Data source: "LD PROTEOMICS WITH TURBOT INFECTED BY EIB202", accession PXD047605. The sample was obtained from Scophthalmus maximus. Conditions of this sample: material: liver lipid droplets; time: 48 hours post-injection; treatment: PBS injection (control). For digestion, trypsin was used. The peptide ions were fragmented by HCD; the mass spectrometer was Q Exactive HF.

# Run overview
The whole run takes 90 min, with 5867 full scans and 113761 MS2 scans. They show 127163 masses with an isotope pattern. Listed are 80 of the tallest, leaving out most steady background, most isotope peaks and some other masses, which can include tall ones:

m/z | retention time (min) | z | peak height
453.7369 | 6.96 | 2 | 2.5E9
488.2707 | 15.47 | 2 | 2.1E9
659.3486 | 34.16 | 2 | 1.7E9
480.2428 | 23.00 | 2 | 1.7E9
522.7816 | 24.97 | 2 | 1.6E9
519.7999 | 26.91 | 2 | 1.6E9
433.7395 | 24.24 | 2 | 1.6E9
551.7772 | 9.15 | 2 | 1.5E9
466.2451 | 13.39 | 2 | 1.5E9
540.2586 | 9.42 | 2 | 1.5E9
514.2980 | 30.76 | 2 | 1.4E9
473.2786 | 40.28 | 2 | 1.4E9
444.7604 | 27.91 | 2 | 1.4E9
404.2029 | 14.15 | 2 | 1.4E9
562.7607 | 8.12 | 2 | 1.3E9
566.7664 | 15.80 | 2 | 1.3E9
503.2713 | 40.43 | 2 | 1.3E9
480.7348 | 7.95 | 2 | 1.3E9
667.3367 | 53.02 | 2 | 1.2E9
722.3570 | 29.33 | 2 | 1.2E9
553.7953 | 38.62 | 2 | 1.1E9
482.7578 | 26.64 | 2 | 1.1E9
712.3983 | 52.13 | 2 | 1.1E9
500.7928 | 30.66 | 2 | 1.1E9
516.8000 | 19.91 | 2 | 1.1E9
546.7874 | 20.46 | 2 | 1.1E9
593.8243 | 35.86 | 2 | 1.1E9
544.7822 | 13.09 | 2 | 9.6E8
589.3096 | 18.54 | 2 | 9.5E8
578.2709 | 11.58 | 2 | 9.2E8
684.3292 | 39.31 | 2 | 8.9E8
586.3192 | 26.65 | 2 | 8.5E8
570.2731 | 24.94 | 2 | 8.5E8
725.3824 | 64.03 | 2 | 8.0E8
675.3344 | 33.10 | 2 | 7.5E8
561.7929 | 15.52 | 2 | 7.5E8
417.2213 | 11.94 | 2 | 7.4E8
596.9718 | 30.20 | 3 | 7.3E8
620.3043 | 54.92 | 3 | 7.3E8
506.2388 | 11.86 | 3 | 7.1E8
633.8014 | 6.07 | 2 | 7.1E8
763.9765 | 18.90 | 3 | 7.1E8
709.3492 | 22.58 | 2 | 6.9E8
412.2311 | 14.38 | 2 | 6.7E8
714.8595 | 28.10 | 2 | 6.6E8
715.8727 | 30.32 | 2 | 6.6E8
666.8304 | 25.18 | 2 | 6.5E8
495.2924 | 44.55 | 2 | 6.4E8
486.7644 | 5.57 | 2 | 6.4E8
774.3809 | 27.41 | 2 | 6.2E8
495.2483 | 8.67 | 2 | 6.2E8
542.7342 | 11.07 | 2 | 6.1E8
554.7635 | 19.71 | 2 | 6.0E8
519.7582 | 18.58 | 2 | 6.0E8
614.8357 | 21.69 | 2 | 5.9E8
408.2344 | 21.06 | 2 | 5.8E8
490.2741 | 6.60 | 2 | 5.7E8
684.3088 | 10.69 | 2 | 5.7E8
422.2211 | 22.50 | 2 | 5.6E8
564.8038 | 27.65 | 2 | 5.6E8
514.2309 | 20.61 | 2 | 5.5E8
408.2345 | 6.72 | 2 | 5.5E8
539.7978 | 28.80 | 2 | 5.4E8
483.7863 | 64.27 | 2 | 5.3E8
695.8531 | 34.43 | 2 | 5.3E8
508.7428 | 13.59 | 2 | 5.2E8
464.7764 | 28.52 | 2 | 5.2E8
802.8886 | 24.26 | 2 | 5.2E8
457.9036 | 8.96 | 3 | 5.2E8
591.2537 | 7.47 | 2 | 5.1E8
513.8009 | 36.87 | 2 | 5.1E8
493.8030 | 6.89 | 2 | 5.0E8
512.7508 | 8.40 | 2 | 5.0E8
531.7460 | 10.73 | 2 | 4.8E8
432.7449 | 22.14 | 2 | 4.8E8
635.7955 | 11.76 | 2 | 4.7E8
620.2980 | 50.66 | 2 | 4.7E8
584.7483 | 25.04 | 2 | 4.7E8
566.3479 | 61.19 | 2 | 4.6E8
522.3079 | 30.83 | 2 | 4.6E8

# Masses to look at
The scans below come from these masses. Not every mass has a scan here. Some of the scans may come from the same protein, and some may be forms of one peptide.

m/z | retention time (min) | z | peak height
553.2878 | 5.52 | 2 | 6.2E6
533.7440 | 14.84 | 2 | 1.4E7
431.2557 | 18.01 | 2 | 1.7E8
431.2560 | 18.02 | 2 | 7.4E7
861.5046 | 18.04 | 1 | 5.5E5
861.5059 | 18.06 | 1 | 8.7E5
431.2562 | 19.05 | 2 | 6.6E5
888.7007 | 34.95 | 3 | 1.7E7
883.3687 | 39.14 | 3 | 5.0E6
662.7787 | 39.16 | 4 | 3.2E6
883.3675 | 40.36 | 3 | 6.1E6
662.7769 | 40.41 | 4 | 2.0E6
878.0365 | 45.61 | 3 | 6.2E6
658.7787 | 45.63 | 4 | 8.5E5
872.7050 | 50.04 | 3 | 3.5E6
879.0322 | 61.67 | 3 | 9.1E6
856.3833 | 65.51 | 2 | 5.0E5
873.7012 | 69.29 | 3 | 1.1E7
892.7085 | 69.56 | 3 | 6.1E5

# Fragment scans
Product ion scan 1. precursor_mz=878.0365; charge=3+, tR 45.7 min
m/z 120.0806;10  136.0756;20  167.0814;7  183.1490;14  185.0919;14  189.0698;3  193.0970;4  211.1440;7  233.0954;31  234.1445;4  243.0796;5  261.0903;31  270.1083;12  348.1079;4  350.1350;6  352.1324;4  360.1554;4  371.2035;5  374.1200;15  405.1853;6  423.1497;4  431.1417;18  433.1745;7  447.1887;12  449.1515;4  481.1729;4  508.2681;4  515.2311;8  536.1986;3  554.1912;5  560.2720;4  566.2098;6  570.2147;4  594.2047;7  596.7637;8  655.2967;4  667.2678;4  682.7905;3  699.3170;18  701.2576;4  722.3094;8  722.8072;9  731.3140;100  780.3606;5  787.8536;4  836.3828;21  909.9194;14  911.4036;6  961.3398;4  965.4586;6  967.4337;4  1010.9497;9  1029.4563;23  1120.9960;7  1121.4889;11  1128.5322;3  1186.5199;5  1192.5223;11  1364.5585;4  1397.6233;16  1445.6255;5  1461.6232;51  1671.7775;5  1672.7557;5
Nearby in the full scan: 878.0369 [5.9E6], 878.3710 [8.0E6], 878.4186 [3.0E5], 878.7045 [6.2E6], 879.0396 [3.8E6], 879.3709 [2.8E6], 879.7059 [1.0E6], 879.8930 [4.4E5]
Top hit: EMMGYSDFPIPGDYPNYM[+15.9949]HHSK
Probability: 0.99
Source protein: Flavin-containing monooxygenase (SMAX5B_017607, A0A2U9C3Z0)
Identified fragments:
234.14 → y2 +SK
371.20 → y3 +H
508.27 → y4 +H
655.30 → y5 +M[+15.9949]
1029.46 → y8 +PNY
515.23 → y8++
1192.52 → y9 +Y
596.76 → y9++
1364.56 → y11 +GD
682.79 → y11++
1461.62 → y12 +P
731.31 → y12++
787.85 → y13++ +I
1671.78 → y14 +P
836.38 → y14++
909.92 → y15++ +F
967.43 → y16++ +D
1010.95 → y17++ +S
1121.00 → y19++ +GY
1186.52 → y20++ +M
261.09 → b2 +EM
449.15 → b4 +MG
961.34 → b8
965.46 → y8-CH4SO
1397.62 → y12-CH4SO
699.32 → y12-CH4SO++
722.31 → y12-H2O++
722.81 → y12-NH3++
243.08 → b2-H2O
374.12 → b3-H2O
431.14 → b4-H2O
594.20 → b5-H2O
233.10 → a2
183.15 → int. PI-CO
189.07 → int. MG
211.14 → int. PI
270.11 → int. PGD
350.14 → int. SDF
352.13 → int. MGY
360.16 → int. DFP
423.15 → int. GYSD
433.17 → int. PGDY
447.19 → int. SDFP
120.08 → immonium F
136.08 → immonium Y
1121.49 → y19++ 13C

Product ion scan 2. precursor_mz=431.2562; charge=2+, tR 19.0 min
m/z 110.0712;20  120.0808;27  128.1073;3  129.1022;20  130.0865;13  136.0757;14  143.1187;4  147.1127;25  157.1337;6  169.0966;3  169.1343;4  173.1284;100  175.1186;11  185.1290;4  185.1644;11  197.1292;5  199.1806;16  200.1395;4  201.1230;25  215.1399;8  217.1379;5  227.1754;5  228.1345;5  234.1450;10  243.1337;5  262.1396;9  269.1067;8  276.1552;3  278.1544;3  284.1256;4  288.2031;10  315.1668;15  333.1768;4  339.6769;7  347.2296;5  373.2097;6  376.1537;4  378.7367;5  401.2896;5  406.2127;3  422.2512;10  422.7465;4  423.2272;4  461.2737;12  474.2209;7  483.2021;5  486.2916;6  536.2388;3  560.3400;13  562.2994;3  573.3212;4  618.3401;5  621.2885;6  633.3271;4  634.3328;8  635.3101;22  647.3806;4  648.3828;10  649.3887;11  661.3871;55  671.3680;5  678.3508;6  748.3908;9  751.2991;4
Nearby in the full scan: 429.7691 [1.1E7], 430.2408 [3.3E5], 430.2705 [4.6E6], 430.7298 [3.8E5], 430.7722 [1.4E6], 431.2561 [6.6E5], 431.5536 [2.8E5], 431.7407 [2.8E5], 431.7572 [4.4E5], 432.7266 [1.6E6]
Top hit: SLTVNISK
Probability: 0.95
Source protein: Flavin-containing monooxygenase (SMAX5B_017607, A0A2U9C3Z0)
Identified fragments:
147.11 → y1 +K
234.15 → y2 +S
347.23 → y3 +I
461.27 → y4 +N
560.34 → y5 +V
661.39 → y6 +T
201.12 → b2 +SL
129.10 → y1-H2O
130.09 → y1-NH3
378.74 → y7-H2O++
173.13 → a2
422.25 → precursor-H2O++
422.75 → precursor-NH3++
197.13 → int. LT-H2O
215.14 → int. LT
315.17 → int. TVN
Another precursor seems to contribute: GGIM[+15.9949]LPEK, charge 2, m/z 430.73; its peaks: b3 228.13, y2 276.16, y3 373.21, y4 486.29, y5 633.33

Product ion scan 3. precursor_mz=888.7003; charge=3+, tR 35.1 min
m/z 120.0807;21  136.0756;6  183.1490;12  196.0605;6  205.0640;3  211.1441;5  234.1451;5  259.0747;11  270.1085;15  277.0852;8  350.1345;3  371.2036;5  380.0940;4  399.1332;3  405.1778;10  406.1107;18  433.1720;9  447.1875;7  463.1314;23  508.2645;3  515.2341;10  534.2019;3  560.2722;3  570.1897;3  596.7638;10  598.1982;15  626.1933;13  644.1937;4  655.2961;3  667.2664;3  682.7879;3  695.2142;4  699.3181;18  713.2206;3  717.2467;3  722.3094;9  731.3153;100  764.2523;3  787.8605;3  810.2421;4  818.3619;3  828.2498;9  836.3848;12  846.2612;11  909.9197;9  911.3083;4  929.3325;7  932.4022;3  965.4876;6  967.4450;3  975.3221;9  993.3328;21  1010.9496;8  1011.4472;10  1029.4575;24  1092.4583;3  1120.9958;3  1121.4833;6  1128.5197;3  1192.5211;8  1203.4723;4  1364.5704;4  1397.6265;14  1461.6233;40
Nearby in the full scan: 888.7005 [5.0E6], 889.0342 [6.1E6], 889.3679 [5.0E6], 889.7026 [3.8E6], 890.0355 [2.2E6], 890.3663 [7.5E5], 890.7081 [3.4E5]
Compared with scan 1, the neutral mass is about 31.99 Da heavier. Shared peaks include scan 1's y11++, y12, y12++, y13++, y14++, y15++, y17++ and y19++. Moved by the same mass: that scan's b8 to 993.33.
Top hit: EMM[+31.9898]GYSDFPIPGDYPNYM[+15.9949]HHSK
Probability: 0.60
Next best: EM[+31.9898]MGYSDFPIPGDYPNYM[+15.9949]HHSK (confidence 0.25)
Source protein: Flavin-containing monooxygenase (SMAX5B_017607, A0A2U9C3Z0)
Identified fragments (best match):
234.15 → y2 +SK
371.20 → y3 +H
508.26 → y4 +H
655.30 → y5 +M[+15.9949]
818.36 → y6 +Y
932.40 → y7 +N
1029.46 → y8 +P
515.23 → y8++
1192.52 → y9 +Y
596.76 → y9++
1364.57 → y11 +GD
682.79 → y11++
1461.62 → y12 +P
731.32 → y12++
787.86 → y13++ +I
836.38 → y14++ +P
909.92 → y15++ +F
1010.95 → y17++ +SD
1121.00 → y19++ +GY
846.26 → b7
993.33 → b8 +F
1203.47 → b10 +PI
1011.45 → y8-H2O
1128.52 → y9-CH4SO
1397.63 → y12-CH4SO
699.32 → y12-CH4SO++
722.31 → y12-H2O++
406.11 → b3-H2O
463.13 → b4-H2O
626.19 → b5-H2O
713.22 → b6-H2O
828.25 → b7-H2O
975.32 → b8-H2O
183.15 → int. PI-CO
211.14 → int. PI
270.11 → int. PGD
350.13 → int. SDF
433.17 → int. PGDY
447.19 → int. SDFP
120.08 → immonium F
136.08 → immonium Y

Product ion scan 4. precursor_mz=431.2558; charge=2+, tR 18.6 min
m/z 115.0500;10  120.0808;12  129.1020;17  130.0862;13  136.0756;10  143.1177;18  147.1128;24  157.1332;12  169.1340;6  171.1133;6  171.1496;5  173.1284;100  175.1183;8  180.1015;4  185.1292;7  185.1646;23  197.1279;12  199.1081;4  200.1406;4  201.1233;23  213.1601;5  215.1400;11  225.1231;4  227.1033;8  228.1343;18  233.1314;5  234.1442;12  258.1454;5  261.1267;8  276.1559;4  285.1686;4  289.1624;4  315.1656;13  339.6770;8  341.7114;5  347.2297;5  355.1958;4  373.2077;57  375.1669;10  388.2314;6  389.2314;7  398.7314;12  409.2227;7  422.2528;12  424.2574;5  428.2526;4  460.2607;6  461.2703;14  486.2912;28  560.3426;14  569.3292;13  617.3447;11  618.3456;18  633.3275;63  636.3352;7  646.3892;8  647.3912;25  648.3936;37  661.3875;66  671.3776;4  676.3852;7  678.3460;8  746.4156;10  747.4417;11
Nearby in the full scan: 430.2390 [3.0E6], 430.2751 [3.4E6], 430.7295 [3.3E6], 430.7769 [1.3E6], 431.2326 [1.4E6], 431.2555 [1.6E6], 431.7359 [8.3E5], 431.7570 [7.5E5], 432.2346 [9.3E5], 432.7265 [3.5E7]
Same precursor as scan 2 and at about the same time. Recurring here: that scan's b2, y1, y2, y3, y4, y5 and y6.
Top hit: SLTVNISK
Probability: 0.95
Source protein: Flavin-containing monooxygenase (SMAX5B_017607, A0A2U9C3Z0)
Identified fragments:
147.11 → y1 +K
234.14 → y2 +S
347.23 → y3 +I
461.27 → y4 +N
560.34 → y5 +V
661.39 → y6 +T
201.12 → b2 +SL
129.10 → y1-H2O
130.09 → y1-NH3
173.13 → a2
422.25 → precursor-H2O++
315.17 → int. TVN
428.25 → int. LTVN
Another precursor seems to contribute: GGIM[+15.9949]LPEK, charge 2, m/z 430.73; its peaks: b2 115.05, b3 228.13, y2 276.16, y3 373.21, b4 375.17, y4 486.29, y5 633.33, y6 746.42

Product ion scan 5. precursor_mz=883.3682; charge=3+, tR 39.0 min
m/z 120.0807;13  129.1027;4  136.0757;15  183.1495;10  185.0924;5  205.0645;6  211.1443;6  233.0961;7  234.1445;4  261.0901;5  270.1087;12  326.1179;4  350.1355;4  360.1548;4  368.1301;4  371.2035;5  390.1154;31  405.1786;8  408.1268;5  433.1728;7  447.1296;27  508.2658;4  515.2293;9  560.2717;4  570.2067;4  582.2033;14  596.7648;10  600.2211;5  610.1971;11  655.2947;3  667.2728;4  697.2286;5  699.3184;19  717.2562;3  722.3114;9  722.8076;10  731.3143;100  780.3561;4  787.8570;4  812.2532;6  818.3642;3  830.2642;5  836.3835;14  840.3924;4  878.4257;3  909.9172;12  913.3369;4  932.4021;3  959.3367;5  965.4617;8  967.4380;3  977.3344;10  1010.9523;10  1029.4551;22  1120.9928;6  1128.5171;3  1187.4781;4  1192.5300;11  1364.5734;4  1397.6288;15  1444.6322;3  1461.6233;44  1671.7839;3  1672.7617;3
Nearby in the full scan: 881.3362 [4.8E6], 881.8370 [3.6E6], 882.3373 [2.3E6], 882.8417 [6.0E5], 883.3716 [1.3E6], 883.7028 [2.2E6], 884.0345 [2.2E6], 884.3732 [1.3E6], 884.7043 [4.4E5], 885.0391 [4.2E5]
Against scan 1, this peptide measures about 16.00 Da heavier. Shared peaks include scan 1's y12++, y13++, y14, y14++, y15++, y16++, y17++ and y19++. Shifted by that mass: scan 1's b8 to 977.33.
Top hit: EMM[+15.9949]GYSDFPIPGDYPNYM[+15.9949]HHSK
Probability: 0.95
Source protein: Flavin-containing monooxygenase (SMAX5B_017607, A0A2U9C3Z0)
Identified fragments:
234.14 → y2 +SK
371.20 → y3 +H
508.27 → y4 +H
655.29 → y5 +M[+15.9949]
818.36 → y6 +Y
932.40 → y7 +N
1029.46 → y8 +P
515.23 → y8++
1192.53 → y9 +Y
596.76 → y9++
1364.57 → y11 +GD
1461.62 → y12 +P
731.31 → y12++
787.86 → y13++ +I
1671.78 → y14 +P
836.38 → y14++
909.92 → y15++ +F
967.44 → y16++ +D
1010.95 → y17++ +S
1120.99 → y19++ +GY
261.09 → b2 +EM
408.13 → b3 +M[+15.9949]
830.26 → b7
977.33 → b8 +F
1187.48 → b10 +PI
129.10 → y1-H2O
965.46 → y8-CH4SO
1128.52 → y9-CH4SO
1397.63 → y12-CH4SO
699.32 → y12-CH4SO++
722.31 → y12-H2O++
722.81 → y12-NH3++
390.12 → b3-H2O
447.13 → b4-H2O
610.20 → b5-H2O
697.23 → b6-H2O
812.25 → b7-H2O
913.34 → b8-CH4SO
959.34 → b8-H2O
233.10 → a2
183.15 → int. PI-CO
205.06 → int. M[+15.9949]G
211.14 → int. PI
270.11 → int. PGD
350.14 → int. SDF
360.15 → int. DFP
368.13 → int. M[+15.9949]GY
433.17 → int. PGDY
120.08 → immonium F
136.08 → immonium Y

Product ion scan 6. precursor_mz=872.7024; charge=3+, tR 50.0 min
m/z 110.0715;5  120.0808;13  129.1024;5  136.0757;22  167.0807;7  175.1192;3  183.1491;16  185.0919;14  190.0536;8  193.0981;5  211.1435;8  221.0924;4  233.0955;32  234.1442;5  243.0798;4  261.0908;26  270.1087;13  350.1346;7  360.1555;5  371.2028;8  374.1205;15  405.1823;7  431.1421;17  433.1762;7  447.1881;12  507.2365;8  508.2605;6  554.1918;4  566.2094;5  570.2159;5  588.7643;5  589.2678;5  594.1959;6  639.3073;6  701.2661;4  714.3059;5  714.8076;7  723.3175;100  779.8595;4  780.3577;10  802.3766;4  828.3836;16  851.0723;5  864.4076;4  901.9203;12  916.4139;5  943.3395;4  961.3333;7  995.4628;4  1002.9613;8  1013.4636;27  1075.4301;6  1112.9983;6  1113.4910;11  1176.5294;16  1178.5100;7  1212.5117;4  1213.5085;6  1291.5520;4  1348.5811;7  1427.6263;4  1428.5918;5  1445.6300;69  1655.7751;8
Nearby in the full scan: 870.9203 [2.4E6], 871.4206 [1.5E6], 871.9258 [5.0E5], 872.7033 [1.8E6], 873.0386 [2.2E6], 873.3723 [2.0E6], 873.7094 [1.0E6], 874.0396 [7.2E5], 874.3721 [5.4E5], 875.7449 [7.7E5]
Against scan 1, this peptide measures about 16.00 Da lighter. Shared peaks include that scan's b2, b8, y2, y3 and y4. Moved by the same mass, divided by the ion's charge: scan 1's y5 to 639.31, y8 to 1013.46, y8++ to 507.24, y9 to 1176.53, y9++ to 588.76.
Top hit: EMMGYSDFPIPGDYPNYMHHSK
Probability: 0.99
Source protein: Flavin-containing monooxygenase (SMAX5B_017607, A0A2U9C3Z0)
Identified fragments:
234.14 → y2 +SK
371.20 → y3 +H
508.26 → y4 +H
639.31 → y5 +M
802.38 → y6 +Y
916.41 → y7 +N
1013.46 → y8 +P
507.24 → y8++
1176.53 → y9 +Y
588.76 → y9++
1291.55 → y10 +D
1348.58 → y11 +G
1445.63 → y12 +P
723.32 → y12++
779.86 → y13++ +I
1655.78 → y14 +P
828.38 → y14++
901.92 → y15++ +F
1002.96 → y17++ +SD
1113.00 → y19++ +GY
1178.51 → y20++ +M
261.09 → b2 +EM
961.33 → b8
129.10 → y1-H2O
995.46 → y8-H2O
1427.63 → y12-H2O
1428.59 → y12-NH3
714.31 → y12-H2O++
714.81 → y12-NH3++
243.08 → b2-H2O
374.12 → b3-H2O
431.14 → b4-H2O
594.20 → b5-H2O
943.34 → b8-H2O
233.10 → a2
183.15 → int. PI-CO
193.10 → int. GY-CO
211.14 → int. PI
221.09 → int. GY
270.11 → int. PGD
350.13 → int. SDF
360.16 → int. DFP
447.19 → int. SDFP
110.07 → immonium H
120.08 → immonium F
136.08 → immonium Y
589.27 → y9++ 13C
1113.49 → y19++ 13C

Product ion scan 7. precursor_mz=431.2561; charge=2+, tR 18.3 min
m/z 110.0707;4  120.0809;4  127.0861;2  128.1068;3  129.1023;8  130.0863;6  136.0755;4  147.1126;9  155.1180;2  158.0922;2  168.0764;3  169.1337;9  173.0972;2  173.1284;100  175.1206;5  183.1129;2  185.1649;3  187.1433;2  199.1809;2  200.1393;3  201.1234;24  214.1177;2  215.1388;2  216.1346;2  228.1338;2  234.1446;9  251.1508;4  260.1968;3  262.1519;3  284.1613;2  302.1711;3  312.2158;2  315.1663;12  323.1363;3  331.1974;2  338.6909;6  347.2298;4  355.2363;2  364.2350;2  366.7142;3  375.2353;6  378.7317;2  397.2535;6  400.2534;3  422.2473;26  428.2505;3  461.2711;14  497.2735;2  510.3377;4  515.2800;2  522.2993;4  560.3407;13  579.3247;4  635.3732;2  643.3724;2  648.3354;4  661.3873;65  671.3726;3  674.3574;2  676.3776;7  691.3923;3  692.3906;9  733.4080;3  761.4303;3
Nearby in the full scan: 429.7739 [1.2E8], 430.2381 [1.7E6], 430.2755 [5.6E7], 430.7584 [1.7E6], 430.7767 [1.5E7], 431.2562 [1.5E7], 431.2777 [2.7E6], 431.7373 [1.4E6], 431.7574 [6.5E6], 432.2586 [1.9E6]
The same precursor as scan 2. The peaks in common include scan 2's b2, y1, y2, y3, y4, y5 and y6.
Top hit: SLTVNISK
Probability: 0.95
Source protein: Flavin-containing monooxygenase (SMAX5B_017607, A0A2U9C3Z0)
Identified fragments:
147.11 → y1 +K
234.14 → y2 +S
347.23 → y3 +I
461.27 → y4 +N
560.34 → y5 +V
661.39 → y6 +T
331.20 → y6++
201.12 → b2 +SL
302.17 → b3 +T
515.28 → b5 +VN
129.10 → y1-H2O
130.09 → y1-NH3
216.13 → y2-H2O
643.37 → y6-H2O
378.73 → y7-H2O++
183.11 → b2-H2O
284.16 → b3-H2O
497.27 → b5-H2O
173.13 → a2
422.25 → precursor-H2O++
187.14 → int. LT-CO
200.14 → int. NI-CO
214.12 → int. VN
215.14 → int. LT
228.13 → int. NI
315.17 → int. TVN
428.25 → int. LTVN
Another precursor seems to contribute: QGPGFLSR, charge 2, m/z 431.23; its peaks: y1 175.12, y2 262.15, y3 375.24, y4 522.30, y5 579.32, y6 676.38

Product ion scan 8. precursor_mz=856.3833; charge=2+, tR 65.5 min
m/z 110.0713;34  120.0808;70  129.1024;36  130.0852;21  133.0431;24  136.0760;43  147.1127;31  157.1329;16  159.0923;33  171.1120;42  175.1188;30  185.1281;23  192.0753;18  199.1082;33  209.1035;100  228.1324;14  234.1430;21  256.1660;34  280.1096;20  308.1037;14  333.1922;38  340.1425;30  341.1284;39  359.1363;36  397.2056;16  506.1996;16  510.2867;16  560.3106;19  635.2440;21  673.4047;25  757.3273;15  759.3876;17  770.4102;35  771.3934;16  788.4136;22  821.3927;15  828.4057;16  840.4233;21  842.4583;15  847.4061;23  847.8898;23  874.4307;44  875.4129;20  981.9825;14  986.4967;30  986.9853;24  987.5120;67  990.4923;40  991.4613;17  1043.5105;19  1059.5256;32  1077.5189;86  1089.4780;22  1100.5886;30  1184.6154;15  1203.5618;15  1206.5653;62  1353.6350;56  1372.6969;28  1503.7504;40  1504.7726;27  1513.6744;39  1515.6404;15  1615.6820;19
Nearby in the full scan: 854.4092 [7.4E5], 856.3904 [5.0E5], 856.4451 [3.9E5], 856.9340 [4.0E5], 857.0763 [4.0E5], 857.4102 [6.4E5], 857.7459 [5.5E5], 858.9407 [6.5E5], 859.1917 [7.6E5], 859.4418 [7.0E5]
Top hit: PTC[+57.0215]FESSDDLGGLWK
Probability: 0.99
Source protein: Flavin-containing monooxygenase (SMAX5B_017607, A0A2U9C3Z0)
Identified fragments:
147.11 → y1 +K
333.19 → y2 +W
560.31 → y5 +GGL
673.40 → y6 +L
990.49 → y9 +SDD
1077.52 → y10 +S
1206.57 → y11 +E
1353.64 → y12 +F
1513.67 → y13 +C[+57.0215]
757.33 → y13++
199.11 → b2 +PT
359.14 → b3 +C[+57.0215]
506.20 → b4 +F
635.24 → b5 +E
129.10 → y1-H2O
130.09 → y1-NH3
770.41 → y7-H2O
771.39 → y7-NH3
1059.53 → y10-H2O
341.13 → b3-H2O
171.11 → a2
228.13 → int. LGG
280.11 → int. C[+57.0215]F-CO
308.10 → int. C[+57.0215]F
120.08 → immonium F
133.04 → immonium C(cam)
159.09 → immonium W

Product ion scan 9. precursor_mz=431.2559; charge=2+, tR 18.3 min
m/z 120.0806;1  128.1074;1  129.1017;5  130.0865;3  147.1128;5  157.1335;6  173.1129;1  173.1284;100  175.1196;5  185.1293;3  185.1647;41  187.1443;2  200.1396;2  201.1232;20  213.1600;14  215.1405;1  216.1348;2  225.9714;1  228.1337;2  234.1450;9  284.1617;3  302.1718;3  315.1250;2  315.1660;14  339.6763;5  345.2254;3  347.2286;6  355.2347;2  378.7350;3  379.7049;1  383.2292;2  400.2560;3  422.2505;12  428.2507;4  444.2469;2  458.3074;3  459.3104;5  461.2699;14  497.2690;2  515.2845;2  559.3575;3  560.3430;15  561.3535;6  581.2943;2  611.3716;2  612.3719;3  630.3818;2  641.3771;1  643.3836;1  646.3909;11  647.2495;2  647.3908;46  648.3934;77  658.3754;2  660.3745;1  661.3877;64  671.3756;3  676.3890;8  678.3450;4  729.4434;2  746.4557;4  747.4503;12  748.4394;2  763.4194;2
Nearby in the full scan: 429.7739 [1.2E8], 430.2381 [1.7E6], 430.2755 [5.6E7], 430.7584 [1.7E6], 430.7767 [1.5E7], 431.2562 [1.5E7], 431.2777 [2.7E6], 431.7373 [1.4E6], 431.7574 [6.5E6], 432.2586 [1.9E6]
Same precursor as scan 4 and at about the same time. Recurring here: scan 4's b2, y1, y2, y3, y4, y5 and y6.
Top hit: SLTVNISK
Probability: 0.95
Source protein: Flavin-containing monooxygenase (SMAX5B_017607, A0A2U9C3Z0)
Identified fragments:
147.11 → y1 +K
234.15 → y2 +S
347.23 → y3 +I
461.27 → y4 +N
560.34 → y5 +V
661.39 → y6 +T
201.12 → b2 +SL
302.17 → b3 +T
515.28 → b5 +VN
129.10 → y1-H2O
130.09 → y1-NH3
216.13 → y2-H2O
444.25 → y4-NH3
643.38 → y6-H2O
378.74 → y7-H2O++
284.16 → b3-H2O
383.23 → b4-H2O
497.27 → b5-H2O
173.13 → a2
422.25 → precursor-H2O++
187.14 → int. LT-CO
200.14 → int. NI-CO
215.14 → int. LT
228.13 → int. NI
315.17 → int. TVN
428.25 → int. LTVN
Another precursor seems to contribute: LVSTIVAR, charge 2, m/z 429.77; its peaks: y1 175.12, b2 213.16, y3 345.23, y4 458.31, y5 559.36, y6 646.39

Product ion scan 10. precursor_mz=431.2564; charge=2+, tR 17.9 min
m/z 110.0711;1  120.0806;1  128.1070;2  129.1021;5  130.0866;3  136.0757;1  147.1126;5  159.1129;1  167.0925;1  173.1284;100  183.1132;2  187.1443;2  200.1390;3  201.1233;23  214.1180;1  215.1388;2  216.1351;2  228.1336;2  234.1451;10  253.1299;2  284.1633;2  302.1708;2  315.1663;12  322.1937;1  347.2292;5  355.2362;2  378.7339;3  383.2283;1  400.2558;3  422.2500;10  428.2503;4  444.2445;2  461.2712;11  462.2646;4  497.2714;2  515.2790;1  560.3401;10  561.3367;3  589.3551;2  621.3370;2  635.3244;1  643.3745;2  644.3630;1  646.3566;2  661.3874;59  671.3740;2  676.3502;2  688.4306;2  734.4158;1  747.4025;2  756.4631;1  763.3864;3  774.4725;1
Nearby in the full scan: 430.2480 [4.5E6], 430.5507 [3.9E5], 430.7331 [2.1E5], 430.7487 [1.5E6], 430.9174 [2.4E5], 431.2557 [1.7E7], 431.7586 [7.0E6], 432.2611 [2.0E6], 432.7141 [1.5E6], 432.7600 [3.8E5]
The same precursor as scan 2. Shared peaks include scan 2's b2, y1, y2, y3, y4, y5 and y6.
Top hit: SLTVNISK
Probability: 0.98
Source protein: Flavin-containing monooxygenase (SMAX5B_017607, A0A2U9C3Z0)
Identified fragments:
147.11 → y1 +K
234.15 → y2 +S
347.23 → y3 +I
461.27 → y4 +N
560.34 → y5 +V
661.39 → y6 +T
774.47 → y7 +L
201.12 → b2 +SL
302.17 → b3 +T
515.28 → b5 +VN
129.10 → y1-H2O
130.09 → y1-NH3
216.14 → y2-H2O
444.24 → y4-NH3
643.37 → y6-H2O
644.36 → y6-NH3
322.19 → y6-H2O++
756.46 → y7-H2O
378.73 → y7-H2O++
183.11 → b2-H2O
284.16 → b3-H2O
383.23 → b4-H2O
497.27 → b5-H2O
173.13 → a2
422.25 → precursor-H2O++
187.14 → int. LT-CO
200.14 → int. NI-CO
214.12 → int. VN
215.14 → int. LT
228.13 → int. NI
315.17 → int. TVN
428.25 → int. LTVN

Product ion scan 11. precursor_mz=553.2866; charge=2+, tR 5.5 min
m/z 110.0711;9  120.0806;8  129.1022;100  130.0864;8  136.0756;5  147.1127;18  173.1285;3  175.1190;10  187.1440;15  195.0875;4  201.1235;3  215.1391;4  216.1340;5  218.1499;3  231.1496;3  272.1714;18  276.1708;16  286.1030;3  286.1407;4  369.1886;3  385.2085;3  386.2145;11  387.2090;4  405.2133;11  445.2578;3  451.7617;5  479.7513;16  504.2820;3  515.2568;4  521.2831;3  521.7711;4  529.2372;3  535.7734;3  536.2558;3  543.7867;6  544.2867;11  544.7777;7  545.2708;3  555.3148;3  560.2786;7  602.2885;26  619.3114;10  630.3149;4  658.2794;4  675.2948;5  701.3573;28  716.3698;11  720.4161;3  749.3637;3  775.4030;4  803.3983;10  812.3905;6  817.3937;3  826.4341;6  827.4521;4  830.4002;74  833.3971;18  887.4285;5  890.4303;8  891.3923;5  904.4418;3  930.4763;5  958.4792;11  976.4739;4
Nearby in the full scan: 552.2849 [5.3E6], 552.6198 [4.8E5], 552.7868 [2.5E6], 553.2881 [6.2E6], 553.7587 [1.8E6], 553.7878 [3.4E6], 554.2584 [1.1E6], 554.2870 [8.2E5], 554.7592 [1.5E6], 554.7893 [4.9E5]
Top hit: FKEVSEPNR
Probability: 0.98
Source protein: Flavin-containing monooxygenase (SMAX5B_017607, A0A2U9C3Z0)
Identified fragments:
175.12 → y1 +R
386.21 → y3 +PN
515.26 → y4 +E
602.29 → y5 +S
701.36 → y6 +V
830.40 → y7 +E
479.75 → y8++ +K
276.17 → b2 +FK
405.21 → b3 +E
504.28 → b4 +V
369.19 → y3-NH3
812.39 → y7-H2O
544.78 → precursor-NH3++
120.08 → immonium F

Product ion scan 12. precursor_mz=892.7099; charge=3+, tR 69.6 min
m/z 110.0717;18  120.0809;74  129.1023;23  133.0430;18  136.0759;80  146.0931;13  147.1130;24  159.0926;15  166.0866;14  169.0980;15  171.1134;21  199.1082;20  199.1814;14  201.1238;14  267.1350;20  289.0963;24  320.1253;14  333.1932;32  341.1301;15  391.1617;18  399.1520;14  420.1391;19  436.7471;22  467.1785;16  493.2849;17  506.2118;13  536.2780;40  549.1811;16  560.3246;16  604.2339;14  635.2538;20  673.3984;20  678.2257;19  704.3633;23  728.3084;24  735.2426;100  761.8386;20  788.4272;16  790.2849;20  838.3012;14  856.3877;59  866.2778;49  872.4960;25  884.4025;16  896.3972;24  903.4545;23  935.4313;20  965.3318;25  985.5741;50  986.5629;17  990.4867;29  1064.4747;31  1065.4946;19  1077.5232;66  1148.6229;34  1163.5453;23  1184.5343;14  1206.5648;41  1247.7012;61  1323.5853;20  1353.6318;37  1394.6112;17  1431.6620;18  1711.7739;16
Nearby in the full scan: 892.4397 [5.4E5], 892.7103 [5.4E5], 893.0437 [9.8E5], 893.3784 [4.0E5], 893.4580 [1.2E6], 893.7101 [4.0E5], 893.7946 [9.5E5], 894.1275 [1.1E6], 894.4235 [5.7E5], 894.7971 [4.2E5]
Against scan 8, the neutral mass is about 964.36 Da heavier. The peaks in common include that scan's y1, y2, y5, y6, y9, y10, y11 and y12.
Top hit: [+57.0215]-AC[+57.0215]MEEGMVPTC[+57.0215]FESSDDLGGLWK
Probability: 0.90
Source protein: Flavin-containing monooxygenase (SMAX5B_017607, A0A2U9C3Z0)
Identified fragments:
147.11 → y1 +K
333.19 → y2 +W
560.32 → y5 +GGL
673.40 → y6 +L
788.43 → y7 +D
903.45 → y8 +D
990.49 → y9 +S
1077.52 → y10 +S
1206.56 → y11 +E
1353.63 → y12 +F
1711.77 → y15 +PTC[+57.0215]
856.39 → y15++
1064.47 → y19++
289.10 → b2 +[+57.0215]-AC[+57.0215]
420.14 → b3 +M
549.18 → b4 +E
678.23 → b5 +E
735.24 → b6 +G
866.28 → b7 +M
129.10 → y1-H2O
171.11 → int. LG
199.11 → int. PT
635.25 → int. PTC[+57.0215]FE
120.08 → immonium F
133.04 → immonium C(cam)
159.09 → immonium W

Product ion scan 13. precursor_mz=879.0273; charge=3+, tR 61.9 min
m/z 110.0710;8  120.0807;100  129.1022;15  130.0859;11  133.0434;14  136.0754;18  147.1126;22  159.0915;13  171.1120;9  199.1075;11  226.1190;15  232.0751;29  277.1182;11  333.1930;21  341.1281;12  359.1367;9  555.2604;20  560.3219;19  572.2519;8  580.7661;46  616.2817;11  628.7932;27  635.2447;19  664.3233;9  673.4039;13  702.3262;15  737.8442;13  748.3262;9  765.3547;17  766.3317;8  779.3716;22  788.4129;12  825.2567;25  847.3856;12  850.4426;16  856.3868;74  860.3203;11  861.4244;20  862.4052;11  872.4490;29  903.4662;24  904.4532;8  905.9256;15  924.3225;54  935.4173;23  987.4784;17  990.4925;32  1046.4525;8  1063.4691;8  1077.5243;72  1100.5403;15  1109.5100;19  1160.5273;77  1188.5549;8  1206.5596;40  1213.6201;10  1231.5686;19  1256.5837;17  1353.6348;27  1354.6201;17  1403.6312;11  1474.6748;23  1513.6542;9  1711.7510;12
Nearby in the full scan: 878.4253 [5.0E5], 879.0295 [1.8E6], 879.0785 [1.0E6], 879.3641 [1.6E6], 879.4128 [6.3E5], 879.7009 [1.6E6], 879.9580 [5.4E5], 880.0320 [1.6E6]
Relative to scan 12, this peptide measures about 41.05 Da lighter. The peaks in common include that scan's y6, y8, y9, y10, y11, y12, y15 and y15++.
Top hit: AC[+57.0215]M[+15.9949]EEGMVPTC[+57.0215]FESSDDLGGLWK
Probability: 0.50
Next best: AC[+57.0215]MEEGM[+15.9949]VPTC[+57.0215]FESSDDLGGLWK (confidence 0.40)
Source protein: Flavin-containing monooxygenase (SMAX5B_017607, A0A2U9C3Z0)
Identified fragments (best match):
147.11 → y1 +K
333.19 → y2 +W
560.32 → y5 +GGL
673.40 → y6 +L
903.47 → y8 +DD
990.49 → y9 +S
1077.52 → y10 +S
1206.56 → y11 +E
1353.63 → y12 +F
1513.65 → y13 +C[+57.0215]
1711.75 → y15 +PT
856.39 → y15++
905.93 → y16++ +V
232.08 → b2 +AC[+57.0215]
825.26 → b7
924.32 → b8 +V
129.10 → y1-H2O
130.09 → y1-NH3
1188.55 → y11-H2O
748.33 → y13-H2O++
847.39 → y15-H2O++
171.11 → int. LG
199.11 → int. PT
277.12 → int. FE
341.13 → int. PTC[+57.0215]-H2O
359.14 → int. PTC[+57.0215]
120.08 → immonium F
133.04 → immonium C(cam)
159.09 → immonium W
Another precursor seems to contribute: KDHIIDEEEFFAPQFDYDFTK, charge 3, m/z 878.74; its peaks: y7 935.42, y8 1063.47, b9 1109.51, y9 1160.53, y10 1231.57, b10 1256.58

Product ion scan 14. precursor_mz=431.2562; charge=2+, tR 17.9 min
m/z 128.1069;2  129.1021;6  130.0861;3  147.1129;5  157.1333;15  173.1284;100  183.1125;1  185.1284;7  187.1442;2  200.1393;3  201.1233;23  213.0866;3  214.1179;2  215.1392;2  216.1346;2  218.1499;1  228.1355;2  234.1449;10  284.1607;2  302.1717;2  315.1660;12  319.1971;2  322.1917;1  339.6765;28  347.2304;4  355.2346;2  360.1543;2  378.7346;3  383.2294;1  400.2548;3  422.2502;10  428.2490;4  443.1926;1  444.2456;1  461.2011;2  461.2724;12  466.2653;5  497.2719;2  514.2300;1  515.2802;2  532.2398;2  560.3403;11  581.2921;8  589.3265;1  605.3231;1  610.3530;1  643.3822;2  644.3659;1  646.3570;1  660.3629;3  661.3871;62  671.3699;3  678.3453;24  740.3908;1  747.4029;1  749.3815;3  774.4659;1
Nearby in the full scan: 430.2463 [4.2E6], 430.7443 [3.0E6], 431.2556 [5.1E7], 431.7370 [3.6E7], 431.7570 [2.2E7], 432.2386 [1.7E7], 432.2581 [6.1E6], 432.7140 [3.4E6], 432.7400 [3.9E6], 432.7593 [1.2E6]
The same precursor as scan 2. Shared peaks include that scan's b2, y1, y2, y3, y4, y5 and y6.
Top hit: SLTVNISK
Probability: 0.99
Source protein: Flavin-containing monooxygenase (SMAX5B_017607, A0A2U9C3Z0)
Identified fragments:
147.11 → y1 +K
234.14 → y2 +S
347.23 → y3 +I
461.27 → y4 +N
560.34 → y5 +V
661.39 → y6 +T
774.47 → y7 +L
201.12 → b2 +SL
302.17 → b3 +T
515.28 → b5 +VN
129.10 → y1-H2O
130.09 → y1-NH3
216.13 → y2-H2O
444.25 → y4-NH3
643.38 → y6-H2O
644.37 → y6-NH3
322.19 → y6-H2O++
378.73 → y7-H2O++
183.11 → b2-H2O
284.16 → b3-H2O
383.23 → b4-H2O
497.27 → b5-H2O
610.35 → b6-H2O
173.13 → a2
422.25 → precursor-H2O++
187.14 → int. LT-CO
200.14 → int. NI-CO
214.12 → int. VN
215.14 → int. LT
228.14 → int. NI
315.17 → int. TVN
428.25 → int. LTVN
Another precursor seems to contribute: LAPDFTAK, charge 2, m/z 431.74; its peaks: b2 185.13, y2 218.15, y3 319.20, y4 466.27, y5 581.29, y6 678.35, y7 749.38

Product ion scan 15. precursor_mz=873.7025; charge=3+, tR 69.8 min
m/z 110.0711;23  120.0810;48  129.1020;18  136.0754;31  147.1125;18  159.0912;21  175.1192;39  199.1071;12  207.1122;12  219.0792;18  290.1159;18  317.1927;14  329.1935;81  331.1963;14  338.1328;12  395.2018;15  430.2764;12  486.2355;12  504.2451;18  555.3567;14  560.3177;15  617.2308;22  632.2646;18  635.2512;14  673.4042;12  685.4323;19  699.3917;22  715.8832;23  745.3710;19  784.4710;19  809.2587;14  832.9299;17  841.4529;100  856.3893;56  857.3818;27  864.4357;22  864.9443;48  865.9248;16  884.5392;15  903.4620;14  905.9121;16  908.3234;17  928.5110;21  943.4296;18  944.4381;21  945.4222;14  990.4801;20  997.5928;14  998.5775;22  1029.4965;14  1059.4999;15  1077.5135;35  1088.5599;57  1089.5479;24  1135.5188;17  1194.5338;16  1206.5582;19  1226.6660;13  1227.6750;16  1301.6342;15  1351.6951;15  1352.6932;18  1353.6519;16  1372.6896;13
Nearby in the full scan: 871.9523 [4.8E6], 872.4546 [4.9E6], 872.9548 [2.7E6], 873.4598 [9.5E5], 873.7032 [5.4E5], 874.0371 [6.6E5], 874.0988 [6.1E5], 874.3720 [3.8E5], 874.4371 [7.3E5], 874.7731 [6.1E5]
Against scan 12, the neutral mass is about 57.02 Da lighter. Recurring here: scan 12's y5, y6, y8, y9, y10, y11, y12 and y15++. Shifted by that mass: scan 12's b7 to 809.26.
Top hit: AC[+57.0215]MEEGMVPTC[+57.0215]FESSDDLGGLWK
Probability: 0.99
Source protein: Flavin-containing monooxygenase (SMAX5B_017607, A0A2U9C3Z0)
Identified fragments:
147.11 → y1 +K
560.32 → y5
673.40 → y6 +L
903.46 → y8 +DD
990.48 → y9 +S
1077.51 → y10 +S
1206.56 → y11 +E
1353.65 → y12 +F
856.39 → y15++ +PTC[+57.0215]
905.91 → y16++ +V
1194.53 → y21++
809.26 → b7
908.32 → b8 +V
129.10 → y1-H2O
1059.50 → y10-H2O
635.25 → int. PTC[+57.0215]FE
120.08 → immonium F
159.09 → immonium W
Another precursor seems to contribute: M[+15.9949]AALTPGFSGADIANVC[+57.0215]NEAALIAAR, charge 3, m/z 874.10; its peaks: y1 175.12, b2 219.08, b3 290.12, y3 317.19, y4 430.28, b5 504.25, y7 685.43, y13 1372.69

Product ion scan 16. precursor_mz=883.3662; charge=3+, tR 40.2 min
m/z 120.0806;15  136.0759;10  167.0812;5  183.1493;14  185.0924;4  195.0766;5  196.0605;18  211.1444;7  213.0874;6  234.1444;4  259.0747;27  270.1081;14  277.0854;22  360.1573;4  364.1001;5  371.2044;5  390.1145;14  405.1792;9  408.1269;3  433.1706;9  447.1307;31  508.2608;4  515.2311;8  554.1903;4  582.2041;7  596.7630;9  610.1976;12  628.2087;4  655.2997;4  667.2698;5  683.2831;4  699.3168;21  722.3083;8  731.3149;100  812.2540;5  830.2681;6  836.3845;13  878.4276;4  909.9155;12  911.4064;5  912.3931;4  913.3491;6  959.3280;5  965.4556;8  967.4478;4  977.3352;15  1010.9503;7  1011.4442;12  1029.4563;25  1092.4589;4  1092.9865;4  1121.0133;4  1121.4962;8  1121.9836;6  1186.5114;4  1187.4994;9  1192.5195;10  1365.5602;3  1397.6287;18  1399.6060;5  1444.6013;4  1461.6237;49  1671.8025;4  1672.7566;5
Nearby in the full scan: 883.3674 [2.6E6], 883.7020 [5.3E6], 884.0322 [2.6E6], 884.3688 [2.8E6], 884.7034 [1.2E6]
The same precursor as scan 5. A modification may sit on another residue here, which would move the fragments between the two sites. The peaks in common include that scan's y8++, y9, y9++, y12, y12++, y14++, y15++ and y17++.
Top hit: EM[+15.9949]MGYSDFPIPGDYPNYM[+15.9949]HHSK
Probability: 0.99
Source protein: Flavin-containing monooxygenase (SMAX5B_017607, A0A2U9C3Z0)
Identified fragments:
234.14 → y2 +SK
371.20 → y3 +H
508.26 → y4 +H
655.30 → y5 +M[+15.9949]
1029.46 → y8 +PNY
515.23 → y8++
1192.52 → y9 +Y
596.76 → y9++
1461.62 → y12 +PGD
731.31 → y12++
836.38 → y14++ +PI
909.92 → y15++ +F
1010.95 → y17++ +SD
1186.51 → y20++ +MGY
277.09 → b2 +EM[+15.9949]
408.13 → b3 +M
628.21 → b5 +GY
830.27 → b7 +SD
977.34 → b8 +F
965.46 → y8-CH4SO
1011.44 → y8-H2O
1397.63 → y12-CH4SO
1444.60 → y12-NH3
699.32 → y12-CH4SO++
722.31 → y12-H2O++
213.09 → b2-CH4SO
259.07 → b2-H2O
390.11 → b3-H2O
447.13 → b4-H2O
610.20 → b5-H2O
812.25 → b7-H2O
959.33 → b8-H2O
183.15 → int. PI-CO
211.14 → int. PI
270.11 → int. PGD
360.16 → int. DFP
433.17 → int. PGDY
120.08 → immonium F
136.08 → immonium Y

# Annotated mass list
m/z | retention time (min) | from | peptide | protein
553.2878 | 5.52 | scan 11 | FKEVSEPNR | Flavin-containing monooxygenase (A0A2U9C3Z0)
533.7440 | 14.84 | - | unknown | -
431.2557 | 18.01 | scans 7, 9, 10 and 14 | SLTVNISK | Flavin-containing monooxygenase (A0A2U9C3Z0)
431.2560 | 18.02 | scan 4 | SLTVNISK | Flavin-containing monooxygenase (A0A2U9C3Z0)
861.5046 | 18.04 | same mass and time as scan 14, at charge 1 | SLTVNISK | Flavin-containing monooxygenase (A0A2U9C3Z0)
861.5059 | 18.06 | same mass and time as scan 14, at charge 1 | SLTVNISK | Flavin-containing monooxygenase (A0A2U9C3Z0)
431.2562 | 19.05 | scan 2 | SLTVNISK | Flavin-containing monooxygenase (A0A2U9C3Z0)
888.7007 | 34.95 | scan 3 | EMM[+31.9898]GYSDFPIPGDYPNYM[+15.9949]HHSK (site uncertain) | Flavin-containing monooxygenase (A0A2U9C3Z0)
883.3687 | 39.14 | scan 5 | EMM[+15.9949]GYSDFPIPGDYPNYM[+15.9949]HHSK | Flavin-containing monooxygenase (A0A2U9C3Z0)
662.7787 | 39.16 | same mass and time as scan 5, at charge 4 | EMM[+15.9949]GYSDFPIPGDYPNYM[+15.9949]HHSK | Flavin-containing monooxygenase (A0A2U9C3Z0)
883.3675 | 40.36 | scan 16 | EM[+15.9949]MGYSDFPIPGDYPNYM[+15.9949]HHSK | Flavin-containing monooxygenase (A0A2U9C3Z0)
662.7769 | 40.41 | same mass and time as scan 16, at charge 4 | EM[+15.9949]MGYSDFPIPGDYPNYM[+15.9949]HHSK | Flavin-containing monooxygenase (A0A2U9C3Z0)
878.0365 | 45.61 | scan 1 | EMMGYSDFPIPGDYPNYM[+15.9949]HHSK | Flavin-containing monooxygenase (A0A2U9C3Z0)
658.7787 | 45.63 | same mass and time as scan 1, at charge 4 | EMMGYSDFPIPGDYPNYM[+15.9949]HHSK | Flavin-containing monooxygenase (A0A2U9C3Z0)
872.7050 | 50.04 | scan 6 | EMMGYSDFPIPGDYPNYMHHSK | Flavin-containing monooxygenase (A0A2U9C3Z0)
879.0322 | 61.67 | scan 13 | AC[+57.0215]M[+15.9949]EEGMVPTC[+57.0215]FESSDDLGGLWK (site uncertain) | Flavin-containing monooxygenase (A0A2U9C3Z0)
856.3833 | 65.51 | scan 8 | PTC[+57.0215]FESSDDLGGLWK | Flavin-containing monooxygenase (A0A2U9C3Z0)
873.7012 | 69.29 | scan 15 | AC[+57.0215]MEEGMVPTC[+57.0215]FESSDDLGGLWK | Flavin-containing monooxygenase (A0A2U9C3Z0)
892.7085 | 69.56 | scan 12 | [+57.0215]-AC[+57.0215]MEEGMVPTC[+57.0215]FESSDDLGGLWK | Flavin-containing monooxygenase (A0A2U9C3Z0)

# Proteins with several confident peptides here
- Scans 1, 2, 3, 4, 5, 6, 7, 8, 9, 10, 11, 12, 13, 14, 15 and 16: 5 peptides of Flavin-containing monooxygenase (SMAX5B_017607, A0A2U9C3Z0). These scans cover residues 307-338 and 344-373 of its 840 residues.